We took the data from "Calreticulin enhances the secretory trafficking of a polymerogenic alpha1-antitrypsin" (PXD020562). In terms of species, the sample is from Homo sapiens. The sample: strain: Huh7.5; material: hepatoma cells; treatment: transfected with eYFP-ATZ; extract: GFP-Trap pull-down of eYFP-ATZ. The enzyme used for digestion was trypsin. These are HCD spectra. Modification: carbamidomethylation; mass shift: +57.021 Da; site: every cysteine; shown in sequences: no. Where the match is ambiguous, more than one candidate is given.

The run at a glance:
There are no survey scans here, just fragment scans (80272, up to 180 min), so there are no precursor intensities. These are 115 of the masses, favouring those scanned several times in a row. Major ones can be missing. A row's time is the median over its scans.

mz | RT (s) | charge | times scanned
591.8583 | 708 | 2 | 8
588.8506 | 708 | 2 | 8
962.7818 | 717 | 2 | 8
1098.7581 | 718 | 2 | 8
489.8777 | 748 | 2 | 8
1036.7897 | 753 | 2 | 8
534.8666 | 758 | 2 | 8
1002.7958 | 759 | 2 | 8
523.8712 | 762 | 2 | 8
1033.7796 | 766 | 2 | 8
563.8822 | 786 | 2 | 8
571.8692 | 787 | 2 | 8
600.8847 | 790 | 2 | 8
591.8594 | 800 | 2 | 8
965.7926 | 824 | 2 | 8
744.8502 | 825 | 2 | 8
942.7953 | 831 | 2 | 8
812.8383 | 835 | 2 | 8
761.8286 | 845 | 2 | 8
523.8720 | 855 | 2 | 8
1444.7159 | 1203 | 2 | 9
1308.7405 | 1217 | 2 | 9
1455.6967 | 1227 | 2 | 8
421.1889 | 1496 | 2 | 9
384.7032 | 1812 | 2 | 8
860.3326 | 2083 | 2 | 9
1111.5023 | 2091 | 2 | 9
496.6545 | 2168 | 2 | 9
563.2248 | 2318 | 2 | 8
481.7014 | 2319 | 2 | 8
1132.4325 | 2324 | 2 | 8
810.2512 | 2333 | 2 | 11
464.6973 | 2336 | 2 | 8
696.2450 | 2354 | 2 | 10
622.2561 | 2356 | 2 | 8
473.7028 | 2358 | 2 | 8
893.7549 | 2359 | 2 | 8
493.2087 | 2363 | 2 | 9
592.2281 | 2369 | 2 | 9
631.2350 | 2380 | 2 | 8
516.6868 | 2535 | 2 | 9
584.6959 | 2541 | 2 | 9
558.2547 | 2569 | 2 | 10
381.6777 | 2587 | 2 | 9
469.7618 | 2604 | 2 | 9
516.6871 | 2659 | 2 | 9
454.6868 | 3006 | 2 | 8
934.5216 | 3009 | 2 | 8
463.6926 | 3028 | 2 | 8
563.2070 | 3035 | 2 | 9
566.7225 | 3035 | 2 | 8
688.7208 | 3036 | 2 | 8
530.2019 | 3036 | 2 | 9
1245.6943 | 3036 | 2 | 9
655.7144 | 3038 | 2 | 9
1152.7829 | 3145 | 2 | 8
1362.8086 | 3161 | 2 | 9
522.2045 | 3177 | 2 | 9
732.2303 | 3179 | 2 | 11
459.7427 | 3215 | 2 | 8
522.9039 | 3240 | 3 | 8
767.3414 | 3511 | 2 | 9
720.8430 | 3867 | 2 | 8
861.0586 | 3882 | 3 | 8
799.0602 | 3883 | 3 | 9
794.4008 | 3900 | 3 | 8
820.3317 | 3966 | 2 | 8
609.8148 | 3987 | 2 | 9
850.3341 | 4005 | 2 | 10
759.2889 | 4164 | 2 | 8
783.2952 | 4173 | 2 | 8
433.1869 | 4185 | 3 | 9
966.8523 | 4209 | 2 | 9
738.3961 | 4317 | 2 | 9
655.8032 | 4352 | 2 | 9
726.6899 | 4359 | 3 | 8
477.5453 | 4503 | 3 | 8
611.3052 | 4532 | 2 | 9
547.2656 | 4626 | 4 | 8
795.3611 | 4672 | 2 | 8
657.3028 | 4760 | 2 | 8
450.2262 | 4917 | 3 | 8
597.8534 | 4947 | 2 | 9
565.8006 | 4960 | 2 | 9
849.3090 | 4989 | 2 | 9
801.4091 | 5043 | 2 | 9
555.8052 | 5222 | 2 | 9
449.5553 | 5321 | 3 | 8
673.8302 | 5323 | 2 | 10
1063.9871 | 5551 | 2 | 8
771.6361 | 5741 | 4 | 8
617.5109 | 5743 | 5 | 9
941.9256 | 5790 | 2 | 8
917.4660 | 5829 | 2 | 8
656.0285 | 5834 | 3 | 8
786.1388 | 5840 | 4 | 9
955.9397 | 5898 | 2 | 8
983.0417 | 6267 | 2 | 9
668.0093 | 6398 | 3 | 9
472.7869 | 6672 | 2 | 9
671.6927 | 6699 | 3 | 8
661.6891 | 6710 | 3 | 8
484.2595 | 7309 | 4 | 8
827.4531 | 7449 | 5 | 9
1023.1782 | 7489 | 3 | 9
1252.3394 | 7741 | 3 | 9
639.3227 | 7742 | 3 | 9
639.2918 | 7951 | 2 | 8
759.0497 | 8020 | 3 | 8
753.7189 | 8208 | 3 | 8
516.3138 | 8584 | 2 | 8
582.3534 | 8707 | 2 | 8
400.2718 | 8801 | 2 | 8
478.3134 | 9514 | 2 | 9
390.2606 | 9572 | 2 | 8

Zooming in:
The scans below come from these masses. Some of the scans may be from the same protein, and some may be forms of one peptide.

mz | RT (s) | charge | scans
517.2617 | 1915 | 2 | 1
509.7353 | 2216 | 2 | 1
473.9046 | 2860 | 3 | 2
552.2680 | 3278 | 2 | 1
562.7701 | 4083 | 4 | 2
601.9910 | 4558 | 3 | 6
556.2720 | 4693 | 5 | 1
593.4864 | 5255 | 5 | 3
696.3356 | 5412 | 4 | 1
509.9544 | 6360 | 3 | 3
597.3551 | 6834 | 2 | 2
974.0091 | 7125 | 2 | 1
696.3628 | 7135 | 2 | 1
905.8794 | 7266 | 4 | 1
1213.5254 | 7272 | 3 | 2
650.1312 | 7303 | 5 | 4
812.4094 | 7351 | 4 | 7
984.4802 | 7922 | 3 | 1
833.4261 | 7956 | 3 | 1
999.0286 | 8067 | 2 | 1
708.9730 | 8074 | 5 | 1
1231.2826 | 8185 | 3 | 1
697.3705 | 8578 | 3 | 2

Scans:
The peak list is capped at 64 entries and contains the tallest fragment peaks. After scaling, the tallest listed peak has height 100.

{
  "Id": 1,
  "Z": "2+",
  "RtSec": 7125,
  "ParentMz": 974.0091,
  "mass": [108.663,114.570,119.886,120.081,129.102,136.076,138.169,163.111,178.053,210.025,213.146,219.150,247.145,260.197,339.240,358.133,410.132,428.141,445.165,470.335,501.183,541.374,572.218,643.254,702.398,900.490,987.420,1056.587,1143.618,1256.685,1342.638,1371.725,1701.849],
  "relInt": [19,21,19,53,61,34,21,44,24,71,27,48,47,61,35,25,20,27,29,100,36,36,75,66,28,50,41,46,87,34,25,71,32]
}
Peptide: VFSNGADLSGVTEEAPLKL 0.99
Source protein: Alpha-1-antitrypsin (SERPINA1, P01009)
Peak assignments: 470.335: y4+, 1143.618: y11+, 1371.725: y13+, 260.197: y2+, 120.081: imm. F, 900.490: y8+, 219.150: a2+, 247.145: b2+, 1056.587: y10+, 541.374: y5+, 1256.685: y12+, 358.133: int. NGAD

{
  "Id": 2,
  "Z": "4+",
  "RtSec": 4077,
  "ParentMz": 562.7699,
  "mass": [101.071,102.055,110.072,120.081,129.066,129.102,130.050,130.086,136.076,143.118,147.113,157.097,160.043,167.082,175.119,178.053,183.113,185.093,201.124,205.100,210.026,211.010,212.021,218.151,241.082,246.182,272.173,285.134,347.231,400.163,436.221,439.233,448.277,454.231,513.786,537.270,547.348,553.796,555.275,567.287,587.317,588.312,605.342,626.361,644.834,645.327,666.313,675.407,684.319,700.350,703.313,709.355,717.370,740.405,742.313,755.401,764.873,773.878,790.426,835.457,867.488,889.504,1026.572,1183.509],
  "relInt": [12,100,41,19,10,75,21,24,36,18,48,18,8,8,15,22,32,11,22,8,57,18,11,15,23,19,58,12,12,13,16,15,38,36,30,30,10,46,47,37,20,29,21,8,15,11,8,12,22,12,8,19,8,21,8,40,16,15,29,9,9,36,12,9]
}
Peptide: EVKDTEEEDFHVDQVTTVK 0.99
Source protein: Alpha-1-antitrypsin (SERPINA1, P01009)
Peak assignments: 102.055: a1+, 129.102: y1-H2O+, 147.113: y1+, 555.275: b5-H2O+, 110.072: imm. H, 448.277: y4+, 889.504: y8+, 454.231: b4-H2O+, 513.786: y9++, 790.426: y7+, 130.086: y1-NH3+, 684.319: b6-H2O+, 201.124: a2+, 587.317: y10++, 120.081: imm. F, 709.355: y12++, 246.182: y2+, 764.873: y13-H2O++, 773.878: y13++, 644.834: y11++, 400.163: int. DFH, 700.350: y12-H2O++, 347.231: y3+, 675.407: y6+, 285.134: int. FH, 1026.572: y9+, 101.071: imm. Q, 547.348: y5+

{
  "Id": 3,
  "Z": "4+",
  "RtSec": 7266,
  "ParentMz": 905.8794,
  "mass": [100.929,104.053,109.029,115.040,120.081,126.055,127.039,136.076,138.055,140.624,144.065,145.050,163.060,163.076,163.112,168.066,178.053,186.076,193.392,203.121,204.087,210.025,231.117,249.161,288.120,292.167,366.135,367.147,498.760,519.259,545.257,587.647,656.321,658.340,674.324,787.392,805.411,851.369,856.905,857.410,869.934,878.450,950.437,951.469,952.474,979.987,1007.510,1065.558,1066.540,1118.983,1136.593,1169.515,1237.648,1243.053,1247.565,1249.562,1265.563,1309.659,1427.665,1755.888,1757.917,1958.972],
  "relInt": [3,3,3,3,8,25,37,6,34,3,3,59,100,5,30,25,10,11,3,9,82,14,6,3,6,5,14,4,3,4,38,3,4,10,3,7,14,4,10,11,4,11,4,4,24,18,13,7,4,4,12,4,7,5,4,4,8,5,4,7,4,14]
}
Peptide: YLGNATAIFFLPDEGK carrying about 1865 Da of N-glycan of unsettled composition 0.90
Source protein: Alpha-1-antitrypsin (SERPINA1, P01009)
Peak assignments: 204.087: HexNAc, 545.257: y5+, 138.055: HexNAc fragment, 168.066: HexNAc-2H2O, 952.474: y8+, 979.987: Y1++, 805.411: y7+, 366.135: HexHexNAc, 1958.972: Y1+, 1136.593: y10+, 186.076: HexNAc-H2O, 878.450: Y0++, 658.340: y6+, 120.081: imm. F, 1065.558: y9+, 1237.648: y11+, 1755.888: Y0+, 787.392: b8-NH3+, 136.076: imm. Y, 519.259: b5+, 144.065: HexNAc fragment, 249.161: a2+, 674.324: b7-NH3+

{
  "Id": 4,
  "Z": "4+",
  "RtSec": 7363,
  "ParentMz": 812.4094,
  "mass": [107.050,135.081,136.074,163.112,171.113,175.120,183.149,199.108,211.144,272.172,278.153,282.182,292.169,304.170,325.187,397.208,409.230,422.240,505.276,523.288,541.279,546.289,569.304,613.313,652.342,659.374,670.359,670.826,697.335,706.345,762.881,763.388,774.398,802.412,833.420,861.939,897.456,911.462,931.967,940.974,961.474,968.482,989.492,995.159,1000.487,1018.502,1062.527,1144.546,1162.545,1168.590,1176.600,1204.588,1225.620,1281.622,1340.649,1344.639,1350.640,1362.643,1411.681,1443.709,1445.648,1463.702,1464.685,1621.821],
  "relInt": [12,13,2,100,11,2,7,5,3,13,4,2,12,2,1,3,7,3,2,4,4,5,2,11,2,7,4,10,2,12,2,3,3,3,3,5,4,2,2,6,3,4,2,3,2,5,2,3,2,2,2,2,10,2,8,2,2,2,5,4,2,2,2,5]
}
Peptide: NNKEPIIEDILNLESSPTASGSSVSPGLYSK 0.40
Source protein: Fermitin family homolog 1 (FERMT1, Q9BQL6), if the peptide is right
Peak assignments: 670.826: y14++, 1340.649: y14+, 199.108: y3++, 861.939: b15++, 541.279: y11++, 763.388: y16++ M+1, 397.208: y3+, 762.881: y16++, 1168.590: y12+, 136.074: imm. Y

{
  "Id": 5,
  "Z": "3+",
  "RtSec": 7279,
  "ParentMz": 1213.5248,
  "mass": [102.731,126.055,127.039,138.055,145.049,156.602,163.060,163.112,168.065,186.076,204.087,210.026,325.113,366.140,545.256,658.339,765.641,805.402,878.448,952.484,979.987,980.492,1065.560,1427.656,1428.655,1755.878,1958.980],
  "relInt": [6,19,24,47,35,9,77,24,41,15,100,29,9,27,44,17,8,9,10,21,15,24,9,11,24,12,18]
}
Peptide: YLGNATAIFFLPDEGK, glycosylated (about 1882 Da of glycan, composition uncertain), taking the precursor as the M+1 isotope peak 0.90
Source protein: Alpha-1-antitrypsin (SERPINA1, P01009)
Peak assignments: 204.087: HexNAc, 138.055: HexNAc fragment, 545.256: y5+, 168.065: HexNAc-2H2O, 366.140: HexHexNAc, 980.492: Y1++ M+1, 952.484: y8+, 1958.980: Y1+, 658.339: y6+, 186.076: HexNAc-H2O, 979.987: Y1++, 1755.878: Y0+, 878.448: Y0++, 1065.560: y9+, 805.402: y7+

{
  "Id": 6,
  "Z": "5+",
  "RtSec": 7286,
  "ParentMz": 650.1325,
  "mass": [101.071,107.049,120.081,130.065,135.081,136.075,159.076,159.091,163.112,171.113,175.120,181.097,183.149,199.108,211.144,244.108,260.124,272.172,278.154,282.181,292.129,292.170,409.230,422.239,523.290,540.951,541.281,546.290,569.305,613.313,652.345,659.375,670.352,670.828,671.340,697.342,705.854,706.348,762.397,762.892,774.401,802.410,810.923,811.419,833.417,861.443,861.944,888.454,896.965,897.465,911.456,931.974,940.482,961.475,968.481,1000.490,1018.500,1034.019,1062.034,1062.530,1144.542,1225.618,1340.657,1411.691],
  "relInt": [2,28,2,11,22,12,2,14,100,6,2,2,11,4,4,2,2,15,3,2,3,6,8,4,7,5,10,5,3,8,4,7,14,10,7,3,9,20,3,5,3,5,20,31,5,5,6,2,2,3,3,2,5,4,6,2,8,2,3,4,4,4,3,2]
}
Peptide: NNKEPIIEDILNLESSPTASGSSVSPGLYSK 0.40
Source protein: Fermitin family homolog 1 (FERMT1, Q9BQL6), if the peptide is right
Peak assignments: 136.075: imm. Y, 670.828: y14++, 541.281: y11++, 861.944: b15++, 762.892: y16++, 199.108: y3++, 897.465: b16-NH3++ M+1, 1340.657: y14+, 896.965: b16-NH3++

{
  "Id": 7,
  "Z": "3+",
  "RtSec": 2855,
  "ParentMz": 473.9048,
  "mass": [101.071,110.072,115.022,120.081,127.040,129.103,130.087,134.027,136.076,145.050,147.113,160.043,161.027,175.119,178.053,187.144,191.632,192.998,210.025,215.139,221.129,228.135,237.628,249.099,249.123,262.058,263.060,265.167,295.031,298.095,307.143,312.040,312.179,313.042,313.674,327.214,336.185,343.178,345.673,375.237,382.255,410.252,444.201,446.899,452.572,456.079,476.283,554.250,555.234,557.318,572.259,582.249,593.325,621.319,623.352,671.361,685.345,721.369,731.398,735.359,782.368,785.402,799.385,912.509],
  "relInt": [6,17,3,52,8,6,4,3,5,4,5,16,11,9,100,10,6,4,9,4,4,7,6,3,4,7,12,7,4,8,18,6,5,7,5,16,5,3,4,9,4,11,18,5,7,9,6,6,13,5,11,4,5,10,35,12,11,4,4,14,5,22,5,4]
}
Peptide: RLGM[Oxidation]FNIQHCK 0.99
Source protein: Alpha-1-antitrypsin (SERPINA1, P01009)
Peak assignments: 120.081: imm. F, 307.143: y2+, 444.201: y3+, 110.072: imm. H, 327.214: b3+, 735.359: b6+, 555.234: y4-NH3+, 671.361: b6-CH4SO+, 685.345: y5+, 410.252: b4-CH4SO+, 572.259: y4+, 621.319: b5+, 452.572: precursor-CH4SO+++, 554.250: y4-H2O+, 101.071: imm. Q, 129.103: y1-H2O+, 237.628: b4++, 782.368: y6-NH3+, 593.325: a5+, 557.318: b5-CH4SO+, 799.385: y6+, 147.113: y1+, 130.087: y1-NH3+, 912.509: b8-CH4SO+, 343.178: y5++

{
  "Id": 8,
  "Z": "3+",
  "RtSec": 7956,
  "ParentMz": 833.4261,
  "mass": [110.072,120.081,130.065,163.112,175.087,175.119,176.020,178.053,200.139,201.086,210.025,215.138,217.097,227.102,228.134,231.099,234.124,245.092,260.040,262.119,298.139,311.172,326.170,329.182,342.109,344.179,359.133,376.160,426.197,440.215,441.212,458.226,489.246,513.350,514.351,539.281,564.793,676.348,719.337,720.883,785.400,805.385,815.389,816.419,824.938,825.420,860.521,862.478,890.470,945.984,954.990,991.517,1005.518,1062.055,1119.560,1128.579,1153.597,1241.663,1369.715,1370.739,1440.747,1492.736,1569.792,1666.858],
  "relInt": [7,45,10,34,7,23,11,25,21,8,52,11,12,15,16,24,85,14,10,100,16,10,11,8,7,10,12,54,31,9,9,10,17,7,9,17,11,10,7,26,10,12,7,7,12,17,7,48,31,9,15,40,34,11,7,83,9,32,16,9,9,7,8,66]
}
Peptide: NFNLTEIPEAQIHEGFQELLR 0.99
Source protein: Alpha-1-antitrypsin (SERPINA1, P01009)
Peak assignments: 262.119: b2+, 234.124: a2+, 1128.579: y9+, 1666.858: y14+, 376.160: b3+, 862.478: y7+, 120.081: imm. F, 991.517: y8+, 1005.518: y17++, 1241.663: y10+, 890.470: y15++, 426.197: int. PEAQ, 720.883: y12++, 231.099: int. TE, 175.119: y1+, 200.139: int. NL-CO, 539.281: int. PEAQI, 489.246: b4+, 825.420: y14-NH3++, 298.139: int. PEA, 1369.715: y11+, 228.134: int. NL, 954.990: y16++, 227.102: int. PE, 245.092: b2-NH3+, 359.133: b3-NH3+, 215.138: int. LT, 326.170: int. LTE-H2O, 1062.055: y18++, 564.793: y9++, 344.179: int. LTE, 458.226: int. NLTE, 311.172: int. NLT-H2O, 785.400: y13++, 945.984: y16-H2O++, 1440.747: y12+, 1569.792: y13+, 329.182: int. NLT, 201.086: int. EA, 719.337: b6+, 815.389: b7-NH3+, 110.072: imm. H

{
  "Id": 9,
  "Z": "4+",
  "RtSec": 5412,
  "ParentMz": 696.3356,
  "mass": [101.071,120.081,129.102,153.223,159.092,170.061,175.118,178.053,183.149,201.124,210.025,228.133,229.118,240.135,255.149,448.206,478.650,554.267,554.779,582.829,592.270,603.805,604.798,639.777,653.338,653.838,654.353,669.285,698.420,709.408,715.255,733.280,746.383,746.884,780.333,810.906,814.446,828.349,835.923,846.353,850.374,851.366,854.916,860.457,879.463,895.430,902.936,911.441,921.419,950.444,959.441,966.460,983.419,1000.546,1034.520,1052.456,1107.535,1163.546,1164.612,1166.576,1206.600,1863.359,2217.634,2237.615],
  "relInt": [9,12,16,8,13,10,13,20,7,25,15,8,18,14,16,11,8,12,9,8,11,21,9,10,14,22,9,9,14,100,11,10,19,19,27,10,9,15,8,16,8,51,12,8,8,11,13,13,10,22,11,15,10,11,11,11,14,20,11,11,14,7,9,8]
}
Peptide: DLLDKVM[Oxidation]EMADGIEVEDLPQ[Deamidated]FTTR 0.45; else DLLDKVMEM[Oxidation]ADGIEVEDLPQ[Deamidated]FTTR 0.25
The site of the modification is ambiguous.
Source protein: CDKN2AIP N-terminal-like protein (CDKN2AIPNL, Q96HQ2), if the peptide is right
Peak assignments for the first candidate: 201.124: a2+, 603.805: y10++, 1163.546: y20++, 229.118: b2+, 653.338: y5+, 1206.600: y10+, 1107.535: y9+, 175.118: y1+, 902.936: b16++, 554.267: y9++, 120.081: imm. F, 810.906: y14++

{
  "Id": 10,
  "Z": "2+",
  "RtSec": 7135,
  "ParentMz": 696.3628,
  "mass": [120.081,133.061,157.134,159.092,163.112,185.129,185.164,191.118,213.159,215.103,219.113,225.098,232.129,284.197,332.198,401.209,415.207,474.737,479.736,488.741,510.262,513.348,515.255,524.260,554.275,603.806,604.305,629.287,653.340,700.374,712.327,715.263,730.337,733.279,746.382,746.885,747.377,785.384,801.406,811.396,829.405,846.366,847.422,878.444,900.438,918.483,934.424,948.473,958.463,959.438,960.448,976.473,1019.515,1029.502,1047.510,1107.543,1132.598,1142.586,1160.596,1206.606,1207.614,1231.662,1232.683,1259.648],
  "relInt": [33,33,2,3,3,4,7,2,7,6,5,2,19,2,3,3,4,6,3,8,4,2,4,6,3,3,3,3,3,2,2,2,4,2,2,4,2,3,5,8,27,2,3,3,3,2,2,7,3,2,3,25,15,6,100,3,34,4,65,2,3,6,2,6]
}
Peptide: ELDRDTVFALVN 0.99
Source protein: Alpha-1-antitrypsin (SERPINA1, P01009)
Peak assignments: 1047.510: b9+, 1160.596: b10+, 1132.598: a10+, 133.061: y1+, 120.081: imm. F, 829.405: b7+, 976.473: b8+, 232.129: y2+, 1019.515: a9+, 488.741: b8++, 811.396: b7-H2O+, 948.473: a8+, 213.159: int. LV, 185.164: int. LV-CO, 215.103: y2-NH3+, 524.260: b9++, 1029.502: b9-H2O+, 219.113: int. FA, 801.406: a7+, 730.337: b6+, 185.129: int. AL, 415.207: b7++, 1142.586: b10-H2O+, 515.255: b9-H2O++, 479.736: b8-H2O++, 960.448: b8-NH3+ M+1, 958.463: b8-H2O+, 332.198: int. FAL, 629.287: b5+, 959.438: b8-NH3+, 191.118: int. FA-CO, 712.327: b6-H2O+, 157.134: int. AL-CO, 284.197: int. ALV

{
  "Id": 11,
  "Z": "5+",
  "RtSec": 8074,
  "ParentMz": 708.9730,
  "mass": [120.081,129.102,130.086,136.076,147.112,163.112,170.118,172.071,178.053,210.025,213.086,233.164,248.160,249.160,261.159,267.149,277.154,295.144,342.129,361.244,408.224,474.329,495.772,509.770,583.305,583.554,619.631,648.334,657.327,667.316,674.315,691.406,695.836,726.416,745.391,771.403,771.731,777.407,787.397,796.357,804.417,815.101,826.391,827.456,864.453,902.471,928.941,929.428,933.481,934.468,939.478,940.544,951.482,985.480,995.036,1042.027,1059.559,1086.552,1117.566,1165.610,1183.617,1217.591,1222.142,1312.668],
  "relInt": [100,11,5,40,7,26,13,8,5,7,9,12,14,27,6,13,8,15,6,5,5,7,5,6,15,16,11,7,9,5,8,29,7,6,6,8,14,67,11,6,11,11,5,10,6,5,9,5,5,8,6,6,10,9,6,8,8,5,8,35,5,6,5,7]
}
Peptide: YLGNATAIFFLPDEGKLQHLENELTHDIITK 0.99
Source protein: Alpha-1-antitrypsin (SERPINA1, P01009)
Peak assignments: 120.081: imm. F, 777.407: y20+++, 136.076: imm. Y, 1165.610: y20++, 249.160: a2+, 295.144: int. FF, 583.305: y10-H2O++, 248.160: y2+, 267.149: int. FF-CO, 233.164: int. IF-CO, 815.101: y21+++, 129.102: y1-H2O+, 804.417: b8+, 787.397: b8-NH3+, 951.482: b9+, 827.456: y7+, 213.086: int. PD, 277.154: b2+, 172.071: int. GN, 1059.559: y18++, 934.468: b9-NH3+, 674.315: b7-NH3+, 648.334: y11-NH3++, 147.112: y1+, 474.329: y4+, 1312.668: y11+, 261.159: int. IF, 342.129: int. PDE, 995.036: y17++, 940.544: y8+, 726.416: y6+, 361.244: y3+, 1222.142: y21++, 933.481: b9-H2O+, 902.471: y15++, 130.086: y1-NH3+, 1183.617: y10+, 408.224: int. IFF

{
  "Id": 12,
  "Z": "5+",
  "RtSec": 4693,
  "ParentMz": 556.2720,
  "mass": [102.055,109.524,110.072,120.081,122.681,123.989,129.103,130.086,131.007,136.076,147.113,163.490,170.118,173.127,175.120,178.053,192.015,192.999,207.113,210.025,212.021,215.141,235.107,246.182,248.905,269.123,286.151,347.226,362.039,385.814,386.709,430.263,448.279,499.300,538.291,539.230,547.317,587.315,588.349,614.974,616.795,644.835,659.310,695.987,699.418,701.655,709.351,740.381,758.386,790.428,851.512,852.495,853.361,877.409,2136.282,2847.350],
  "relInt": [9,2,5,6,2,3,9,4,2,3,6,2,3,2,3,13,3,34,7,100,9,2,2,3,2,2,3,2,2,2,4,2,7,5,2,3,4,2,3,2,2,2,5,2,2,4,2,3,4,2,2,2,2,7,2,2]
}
Relative to scan 2, this peptide measures about 529.27 Da heavier. The peaks in common include scan 2's y1+, y2+, y3+, y4+, y7+, y10++, y11++ and y12++.
Peptide: ERPFEVKDTEEEDFHVDQVTTVK 0.99
Source protein: Alpha-1-antitrypsin (SERPINA1, P01009)
Peak assignments: 129.103: y1-H2O+, 102.055: a1+, 448.279: y4+, 147.113: y1+, 120.081: imm. F, 659.310: b5+, 110.072: imm. H, 130.086: y1-NH3+, 701.655: b17+++, 386.709: y7-H2O++, 758.386: b6+, 246.182: y2+, 286.151: b2+, 740.381: b6-H2O+, 347.226: y3+, 587.315: y10++, 709.351: y12++, 644.835: y11++, 790.428: y7+, 430.263: y4-H2O+, 269.123: b2-NH3+

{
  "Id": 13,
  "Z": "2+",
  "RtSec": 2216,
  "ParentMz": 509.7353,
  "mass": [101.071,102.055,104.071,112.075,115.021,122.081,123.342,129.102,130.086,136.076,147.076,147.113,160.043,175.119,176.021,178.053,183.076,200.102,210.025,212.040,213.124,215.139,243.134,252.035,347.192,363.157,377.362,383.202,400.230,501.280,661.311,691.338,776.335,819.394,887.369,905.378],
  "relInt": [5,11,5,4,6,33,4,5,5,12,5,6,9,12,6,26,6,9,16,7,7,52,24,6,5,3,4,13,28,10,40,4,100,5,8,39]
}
Peptide: LEDCTPQR 0.99
Source protein: Tetraspanin-6 (TSPAN6, O43657)
Peak assignments: 776.335: y6+, 215.139: a2+, 661.311: y5+, 905.378: y7+, 400.230: y3+, 243.134: b2+, 383.202: y3-NH3+, 175.119: y1+, 102.055: imm. E, 501.280: y4+, 887.369: y7-H2O+, 101.071: imm. Q

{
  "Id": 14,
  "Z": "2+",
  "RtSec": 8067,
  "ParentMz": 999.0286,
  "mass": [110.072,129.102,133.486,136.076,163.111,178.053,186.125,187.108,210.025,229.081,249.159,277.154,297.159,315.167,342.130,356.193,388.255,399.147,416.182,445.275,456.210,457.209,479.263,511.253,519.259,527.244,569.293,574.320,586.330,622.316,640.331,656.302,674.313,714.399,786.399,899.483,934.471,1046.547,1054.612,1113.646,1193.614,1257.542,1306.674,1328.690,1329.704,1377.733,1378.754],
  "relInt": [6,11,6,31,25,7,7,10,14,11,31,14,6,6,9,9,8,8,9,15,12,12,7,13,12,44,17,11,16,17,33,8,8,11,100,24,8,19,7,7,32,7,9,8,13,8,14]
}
Peptide: YLGNATAIFFLPDEGKLQ 0.90
Source protein: Alpha-1-antitrypsin (SERPINA1, P01009)
Peak assignments: 786.399: y7+, 527.244: int. PDEGK, 640.331: int. PDEGKL, 1193.614: y10+, 136.076: imm. Y, 249.159: a2+, 899.483: y8+, 1046.547: y9+, 445.275: y4+, 277.154: b2+, 519.259: b5+, 574.320: y5+, 356.193: int. LGNA, 342.130: int. PDE, 1377.733: y12+, 388.255: y3+, 399.147: int. PDEG, 934.471: b9-NH3+, 674.313: b7-NH3+, 186.125: int. GK, 479.263: int. AIFF, 315.167: int. EGK

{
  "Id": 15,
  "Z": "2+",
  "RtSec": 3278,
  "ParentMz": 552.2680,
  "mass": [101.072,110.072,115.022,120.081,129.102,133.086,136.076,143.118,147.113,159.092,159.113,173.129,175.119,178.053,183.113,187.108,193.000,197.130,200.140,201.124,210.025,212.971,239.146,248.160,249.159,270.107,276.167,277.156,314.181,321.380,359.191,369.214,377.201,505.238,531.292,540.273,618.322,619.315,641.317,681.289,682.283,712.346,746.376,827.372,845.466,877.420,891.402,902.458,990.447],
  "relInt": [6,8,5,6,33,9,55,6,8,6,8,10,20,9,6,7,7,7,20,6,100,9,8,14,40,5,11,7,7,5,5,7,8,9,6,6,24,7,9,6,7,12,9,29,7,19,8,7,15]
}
Peptide: LYDATYETK 0.99
Source protein: Cofilin-1 (CFL1, P23528) (or a close relative)
Peak assignments: 136.076: imm. Y, 249.159: a2+, 129.102: y1-H2O+, 827.372: y7+, 990.447: y8+, 248.160: y2+, 712.346: y6+, 641.317: y5+, 147.113: y1+, 377.201: y3+, 277.156: b2+, 540.273: y4+, 359.191: y3-H2O+

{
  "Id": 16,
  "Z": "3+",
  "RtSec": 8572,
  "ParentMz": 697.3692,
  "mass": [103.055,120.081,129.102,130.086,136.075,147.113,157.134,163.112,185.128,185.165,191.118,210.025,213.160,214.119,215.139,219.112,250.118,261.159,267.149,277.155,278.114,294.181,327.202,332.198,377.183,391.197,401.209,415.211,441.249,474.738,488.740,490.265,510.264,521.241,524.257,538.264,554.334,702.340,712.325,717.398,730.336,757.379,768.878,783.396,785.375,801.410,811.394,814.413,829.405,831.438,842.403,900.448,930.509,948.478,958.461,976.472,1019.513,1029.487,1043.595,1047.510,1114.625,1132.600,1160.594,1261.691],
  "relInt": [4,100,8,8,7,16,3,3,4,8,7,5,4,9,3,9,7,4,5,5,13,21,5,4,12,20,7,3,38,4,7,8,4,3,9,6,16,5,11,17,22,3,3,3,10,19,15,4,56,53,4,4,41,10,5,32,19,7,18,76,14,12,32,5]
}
Compared with scan 10, this peptide measures about 698.37 Da heavier. Shared peaks include that scan's b6+, b7+, b7++, b8+, b8++, b9+, b9++ and b10+. Shifted by that mass: scan 10's y1+ to 831.438 (y6+ here), y2+ to 930.509 (y7+ here).
Peptide: ELDRDTVFALVNYIFFK 0.99
Source protein: Alpha-1-antitrypsin (SERPINA1, P01009)
Peak assignments: 120.081: imm. F, 1047.510: b9+, 829.405: b7+, 831.438: y6+, 930.509: y7+, 441.249: y3+, 1160.594: b10+, 976.472: b8+, 730.336: b6+, 294.181: y2+, 391.197: int. NYI, 801.410: a7+, 1019.513: a9+, 1043.595: y8+, 717.398: y5+, 147.113: y1+, 554.334: y4+, 811.394: b7-H2O+, 1114.625: y9+, 278.114: int. NY, 1132.600: a10+, 377.183: int. VNY, 712.325: b6-H2O+, 948.478: a8+, 524.257: b9++, 219.112: int. FA, 214.119: int. VN, 129.102: y1-H2O+, 185.165: int. LV-CO, 490.265: int. LVNY, 130.086: y1-NH3+, 250.118: int. NY-CO, 136.075: imm. Y, 191.118: int. FA-CO, 488.740: b8++, 538.264: int. NYIF, 958.461: b8-H2O+, 1261.691: y10+, 702.340: a6+, 327.202: int. LVN, 277.155: y2-NH3+, 814.413: y6-NH3+, 261.159: int. IF, 332.198: int. FAL, 185.128: int. AL, 213.160: int. LV, 157.134: int. AL-CO, 415.211: b7++, 215.139: a2+

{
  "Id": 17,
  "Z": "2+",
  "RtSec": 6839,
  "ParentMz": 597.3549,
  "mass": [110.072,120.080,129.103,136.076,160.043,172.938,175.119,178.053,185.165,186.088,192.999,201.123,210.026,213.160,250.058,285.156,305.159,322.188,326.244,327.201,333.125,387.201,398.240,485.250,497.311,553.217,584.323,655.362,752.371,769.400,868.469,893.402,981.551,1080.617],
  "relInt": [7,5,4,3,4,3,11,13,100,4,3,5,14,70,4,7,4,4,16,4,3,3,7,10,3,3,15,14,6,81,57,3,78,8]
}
Peptide: LVLVNAVYFR 0.99
Source protein: Serpin B6 (SERPINB6, P35237)
Peak assignments: 185.165: a2+, 769.400: y6+, 981.551: y8+, 213.160: b2+, 868.469: y7+, 326.244: b3+, 584.323: y4+, 655.362: y5+, 175.119: y1+, 485.250: y3+, 1080.617: y9+, 398.240: int. LVNA, 285.156: int. VNA, 752.371: y6-NH3+, 120.080: imm. F, 327.201: int. LVN, 305.159: y2-NH3+, 322.188: y2+, 186.088: int. NA, 136.076: imm. Y

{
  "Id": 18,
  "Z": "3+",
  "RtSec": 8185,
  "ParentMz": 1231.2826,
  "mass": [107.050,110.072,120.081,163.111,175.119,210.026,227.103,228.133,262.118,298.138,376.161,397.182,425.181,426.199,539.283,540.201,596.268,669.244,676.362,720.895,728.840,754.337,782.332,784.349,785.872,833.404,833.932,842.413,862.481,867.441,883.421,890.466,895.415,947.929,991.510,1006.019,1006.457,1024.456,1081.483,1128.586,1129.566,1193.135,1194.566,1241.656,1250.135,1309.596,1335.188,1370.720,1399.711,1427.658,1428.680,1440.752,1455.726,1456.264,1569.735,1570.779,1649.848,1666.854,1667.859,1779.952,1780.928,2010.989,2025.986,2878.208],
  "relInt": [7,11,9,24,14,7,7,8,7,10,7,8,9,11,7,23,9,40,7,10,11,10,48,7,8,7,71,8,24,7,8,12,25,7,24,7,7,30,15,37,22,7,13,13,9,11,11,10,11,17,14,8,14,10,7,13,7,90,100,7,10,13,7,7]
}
Against scan 8, the neutral mass is about 1193.57 Da heavier. Recurring here: that scan's y7+, y8+, y9+, y10+, y12+, y12++, y14+ and y15++. Shifted by that mass: that scan's b3+ to 1569.735 (b14+ here).
Peptide: ADTHDEILEGLNFNLTEIPEAQIHEGFQELLR 0.99
Source protein: Alpha-1-antitrypsin (SERPINA1, P01009)
Peak assignments: 1667.859: y14+ M+1, 1666.854: y14+, 833.932: y14++, 782.332: b7+, 669.244: b6+, 1128.586: y9+, 1024.456: b9+, 895.415: b8+, 991.510: y8+, 862.481: y7+, 540.201: b5+, 1081.483: b10+, 175.119: y1+, 1455.726: y25++, 1194.566: b11+, 1241.656: y10+, 890.466: y15++, 110.072: imm. H, 426.199: int. PEAQ, 720.895: y12++, 754.337: a7+, 298.138: int. PEA, 425.181: b4+, 120.081: imm. F, 228.133: int. LN, 883.421: b16-H2O++, 1440.752: y12+, 397.182: a4+, 262.118: int. NF, 2025.986: b18+, 227.103: int. PE, 376.161: int. NFN, 1569.735: b14+, 676.362: y11-H2O++, 1006.457: b9-H2O+, 1779.952: y15+, 1649.848: y14-NH3+, 539.283: int. PEAQI, 947.929: b17-H2O++, 833.404: b15-NH3++

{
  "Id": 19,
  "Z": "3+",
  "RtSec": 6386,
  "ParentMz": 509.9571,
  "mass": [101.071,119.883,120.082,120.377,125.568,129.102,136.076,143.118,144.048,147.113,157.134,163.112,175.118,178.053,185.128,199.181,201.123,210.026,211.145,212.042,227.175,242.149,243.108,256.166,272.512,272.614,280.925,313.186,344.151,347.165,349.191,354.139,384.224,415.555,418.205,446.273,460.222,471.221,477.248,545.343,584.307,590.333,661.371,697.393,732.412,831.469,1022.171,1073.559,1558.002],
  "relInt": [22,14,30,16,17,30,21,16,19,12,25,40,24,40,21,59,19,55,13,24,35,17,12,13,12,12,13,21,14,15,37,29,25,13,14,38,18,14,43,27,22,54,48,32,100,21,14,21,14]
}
Peptide: IIVEGGGAVAALQAMK 0.99
Source protein: Armadillo repeat-containing protein 6 (ARMC6, Q6NXE6)
Peak assignments: 732.412: y7+, 199.181: a2+, 590.333: y5+, 661.371: y6+, 477.248: y4+, 349.191: y3+, 227.175: b2+, 697.393: b8+, 129.102: y1-H2O+, 384.224: int. AALQ, 101.071: imm. Q, 313.186: int. ALQ, 831.469: y8+, 460.222: y4-NH3+, 242.149: int. AVA, 256.166: int. AAL, 243.108: int. GGGA, 147.113: y1+

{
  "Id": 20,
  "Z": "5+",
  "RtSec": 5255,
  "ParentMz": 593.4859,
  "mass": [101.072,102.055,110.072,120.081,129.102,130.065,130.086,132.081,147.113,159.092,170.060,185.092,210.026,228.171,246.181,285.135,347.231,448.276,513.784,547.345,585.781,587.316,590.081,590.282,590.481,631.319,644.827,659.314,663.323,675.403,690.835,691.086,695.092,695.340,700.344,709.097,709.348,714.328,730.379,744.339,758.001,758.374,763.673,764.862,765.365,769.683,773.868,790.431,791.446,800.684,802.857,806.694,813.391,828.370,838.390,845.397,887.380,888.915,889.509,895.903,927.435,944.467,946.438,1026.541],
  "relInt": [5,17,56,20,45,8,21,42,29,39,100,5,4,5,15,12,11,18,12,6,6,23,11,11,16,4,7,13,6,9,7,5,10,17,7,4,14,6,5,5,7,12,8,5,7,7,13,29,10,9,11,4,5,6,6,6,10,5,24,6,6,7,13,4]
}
Against scan 12, this peptide measures about 186.07 Da heavier. Shared peaks include scan 12's y1+, y2+, y3+, y4+, y7+ and y10++. Moved by the same mass, divided by the ion's charge: that scan's b5+ to 845.397 (b6+ here), b6+ to 944.467 (b7+ here), b17+++ to 763.673 (b18+++ here).
Peptide: WERPFEVKDTEEEDFHVDQVTTVK 0.99
Source protein: Alpha-1-antitrypsin (SERPINA1, P01009)
Peak assignments: 110.072: imm. H, 129.102: y1-H2O+, 159.092: imm. W, 790.431: y7+, 147.113: y1+, 889.509: y8+, 587.316: y10++, 130.086: y1-NH3+, 120.081: imm. F, 448.276: y4+, 102.055: imm. E, 590.481: precursor-NH3^5 M+2, 246.181: y2+, 709.348: b11++, 773.868: b12++, 946.438: y16++, 285.135: int. FH, 513.784: y9++, 590.282: precursor-NH3^5 M+1, 347.231: y3+, 590.081: precursor-NH3^5, 887.380: b14-NH3++, 675.403: y6+, 763.673: b18+++, 644.827: b10++, 944.467: b7+, 700.344: b11-H2O++, 765.365: y13-NH3++, 895.903: b14++, 927.435: b7-NH3+, 838.390: b13++, 845.397: b6+, 828.370: b6-NH3+, 547.345: y5+, 585.781: b9-NH3++, 101.072: imm. Q, 888.915: y15++, 228.171: y2-H2O+, 764.862: b12-H2O++, 1026.541: y9+

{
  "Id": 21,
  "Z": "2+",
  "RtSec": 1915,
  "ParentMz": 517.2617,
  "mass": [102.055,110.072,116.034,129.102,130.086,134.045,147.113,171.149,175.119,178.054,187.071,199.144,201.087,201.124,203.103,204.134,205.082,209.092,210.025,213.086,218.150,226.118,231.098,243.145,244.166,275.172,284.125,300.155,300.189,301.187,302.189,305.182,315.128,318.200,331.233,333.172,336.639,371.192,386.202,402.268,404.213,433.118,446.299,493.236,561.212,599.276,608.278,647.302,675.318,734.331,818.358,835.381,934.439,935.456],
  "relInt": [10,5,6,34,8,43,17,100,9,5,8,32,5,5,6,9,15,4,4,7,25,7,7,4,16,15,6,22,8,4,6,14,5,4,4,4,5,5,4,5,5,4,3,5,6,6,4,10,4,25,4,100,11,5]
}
Peptide: VVTSENEAGK 0.99
Source protein: Nuclear autoantigenic sperm protein (NASP, P49321)
Peak assignments: 835.381: y8+, 171.149: a2+, 129.102: y1-H2O+, 199.144: b2+, 734.331: y7+, 147.113: y1+, 275.172: y3+, 934.439: y9+, 102.055: imm. E, 647.302: y6+, 204.134: y2+, 300.189: b3+, 130.086: y1-NH3+, 404.213: y4+, 315.128: int. NEA, 201.124: int. VT, 201.087: int. EA, 386.202: y4-H2O+, 818.358: y8-NH3+

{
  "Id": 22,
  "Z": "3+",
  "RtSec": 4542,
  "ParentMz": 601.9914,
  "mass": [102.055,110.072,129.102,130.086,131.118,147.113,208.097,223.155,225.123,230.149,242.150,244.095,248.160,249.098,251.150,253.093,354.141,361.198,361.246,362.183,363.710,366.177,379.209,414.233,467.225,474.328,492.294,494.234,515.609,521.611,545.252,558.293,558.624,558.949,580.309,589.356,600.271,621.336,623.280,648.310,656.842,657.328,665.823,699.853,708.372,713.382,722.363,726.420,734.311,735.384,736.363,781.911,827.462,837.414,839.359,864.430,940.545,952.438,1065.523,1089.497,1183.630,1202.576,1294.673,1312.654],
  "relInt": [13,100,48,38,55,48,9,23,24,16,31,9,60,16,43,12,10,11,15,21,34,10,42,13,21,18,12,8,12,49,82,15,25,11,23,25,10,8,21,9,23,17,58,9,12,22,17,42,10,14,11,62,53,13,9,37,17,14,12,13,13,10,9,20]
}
Against scan 11, the neutral mass is about 1736.88 Da lighter. Shared peaks include that scan's y1+, y2+, y3+, y4+, y6+, y7+, y8+ and y10+.
Peptide: LQHLENELTHDIITK 0.99
Source protein: Alpha-1-antitrypsin (SERPINA1, P01009)
Peak assignments: 110.072: imm. H, 781.911: y13++, 248.160: y2+, 665.823: b11++, 827.462: y7+, 521.611: y13+++, 129.102: y1-H2O+, 147.113: y1+, 251.150: int. HL, 379.209: b3+, 726.420: y6+, 130.086: y1-NH3+, 864.430: b7+, 363.710: y6++, 242.150: b2+, 589.356: y5+, 225.123: b2-NH3+, 656.842: y11++, 223.155: int. HL-CO, 713.382: y12++, 467.225: int. LTHD, 362.183: b3-NH3+, 474.328: y4+, 722.363: b12++, 940.545: y8+, 230.149: y2-H2O+, 361.246: y3+, 735.384: b6+, 414.233: y7++, 1183.630: y10+, 102.055: imm. E, 492.294: b4+, 253.093: int. HD, 361.198: b3-H2O+, 366.177: int. HDI, 354.141: int. THD, 244.095: int. EN, 1294.673: y11-H2O+, 494.234: int. HLEN, 621.336: b5+

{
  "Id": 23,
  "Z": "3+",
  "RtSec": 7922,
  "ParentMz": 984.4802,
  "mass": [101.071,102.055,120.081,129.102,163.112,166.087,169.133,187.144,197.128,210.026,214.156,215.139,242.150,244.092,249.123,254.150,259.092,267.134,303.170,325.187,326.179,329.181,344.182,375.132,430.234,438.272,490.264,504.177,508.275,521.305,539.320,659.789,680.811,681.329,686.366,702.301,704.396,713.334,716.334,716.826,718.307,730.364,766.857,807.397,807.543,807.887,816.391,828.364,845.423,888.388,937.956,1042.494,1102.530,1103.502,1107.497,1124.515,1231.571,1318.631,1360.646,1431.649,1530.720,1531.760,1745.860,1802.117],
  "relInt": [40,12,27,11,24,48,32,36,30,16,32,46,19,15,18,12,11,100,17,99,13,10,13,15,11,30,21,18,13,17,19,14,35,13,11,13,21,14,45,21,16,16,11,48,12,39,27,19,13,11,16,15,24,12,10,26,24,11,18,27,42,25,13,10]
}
Peptide: LSQTSNVDKEEEAVTIEMNEPVQLTF 0.99
Source protein: Proliferating cell nuclear antigen (PCNA, P12004)
Peak assignments: 267.134: y2+, 325.187: int. PVQ, 166.087: y1+, 807.397: b15-H2O++, 215.139: int. TI, 716.334: b13++, 1530.720: b14+, 101.071: imm. Q, 807.887: b15-NH3++, 187.144: int. TI-CO, 680.811: b12++, 169.133: int. PV-CO, 214.156: int. QL-CO, 197.128: int. PV, 438.272: int. PVQL, 1431.649: b13+, 816.391: b15++, 120.081: imm. F, 1124.515: b20++, 1231.571: b11+, 1102.530: b10+, 490.264: y4-H2O+, 704.396: y6+, 242.150: int. QL, 828.364: b8-NH3+, 539.320: int. PVQLT, 249.123: y2-H2O+, 1360.646: b12+, 504.177: int. EMNE, 730.364: b7+, 375.132: int. EMN, 244.092: int. NE, 713.334: b7-NH3+, 344.182: int. TIE, 508.275: y4+, 102.055: imm. E, 430.234: b4+, 259.092: int. EE, 329.181: b3+

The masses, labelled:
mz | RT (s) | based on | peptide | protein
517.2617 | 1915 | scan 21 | VVTSENEAGK | NASP
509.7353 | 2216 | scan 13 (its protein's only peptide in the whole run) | LEDCTPQR | TSPAN6 (rests on one peptide)
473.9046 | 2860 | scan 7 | RLGM[Oxidation]FNIQHCK | SERPINA1
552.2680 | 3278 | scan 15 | LYDATYETK | CFL1 (or a close relative)
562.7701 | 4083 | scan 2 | EVKDTEEEDFHVDQVTTVK | SERPINA1
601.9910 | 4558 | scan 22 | LQHLENELTHDIITK | SERPINA1
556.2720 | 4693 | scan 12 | ERPFEVKDTEEEDFHVDQVTTVK | SERPINA1
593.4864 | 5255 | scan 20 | WERPFEVKDTEEEDFHVDQVTTVK | SERPINA1
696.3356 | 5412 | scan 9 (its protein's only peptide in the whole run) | DLLDKVM[Oxidation]EMADGIEVEDLPQ[Deamidated]FTTR (only a guess) | CDKN2AIPNL, if the peptide is right (rests on one peptide)
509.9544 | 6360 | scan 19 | IIVEGGGAVAALQAMK | ARMC6
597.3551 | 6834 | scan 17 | LVLVNAVYFR | SERPINB6
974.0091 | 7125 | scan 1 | VFSNGADLSGVTEEAPLKL | SERPINA1
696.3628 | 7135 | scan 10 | ELDRDTVFALVN | SERPINA1
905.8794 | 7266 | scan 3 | YLGNATAIFFLPDEGK plus an N-glycan near 1865 Da; its composition is open | SERPINA1
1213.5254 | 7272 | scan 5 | YLGNATAIFFLPDEGK carrying about 1882 Da of N-glycan of unsettled composition, taking the precursor as the M+1 isotope peak | SERPINA1
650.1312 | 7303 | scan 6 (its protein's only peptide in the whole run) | NNKEPIIEDILNLESSPTASGSSVSPGLYSK (only a guess) | FERMT1, if the peptide is right (rests on one peptide)
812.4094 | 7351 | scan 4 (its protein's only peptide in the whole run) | NNKEPIIEDILNLESSPTASGSSVSPGLYSK (only a guess) | FERMT1, if the peptide is right (rests on one peptide)
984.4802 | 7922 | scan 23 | LSQTSNVDKEEEAVTIEMNEPVQLTF | PCNA
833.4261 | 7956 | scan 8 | NFNLTEIPEAQIHEGFQELLR | SERPINA1
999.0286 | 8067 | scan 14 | YLGNATAIFFLPDEGKLQ | SERPINA1
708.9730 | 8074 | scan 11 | YLGNATAIFFLPDEGKLQHLENELTHDIITK | SERPINA1
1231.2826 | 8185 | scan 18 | ADTHDEILEGLNFNLTEIPEAQIHEGFQELLR | SERPINA1
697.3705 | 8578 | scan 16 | ELDRDTVFALVNYIFFK | SERPINA1

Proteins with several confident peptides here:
- Scans 1, 2, 3, 5, 7, 8, 10, 11, 12, 14, 16, 18, 20 and 22: 13 peptides of Alpha-1-antitrypsin (SERPINA1, P01009). These scans cover residues 94-125, 199-215, 218-241, 247-257, 268-298 and 335-353 of its 418 residues.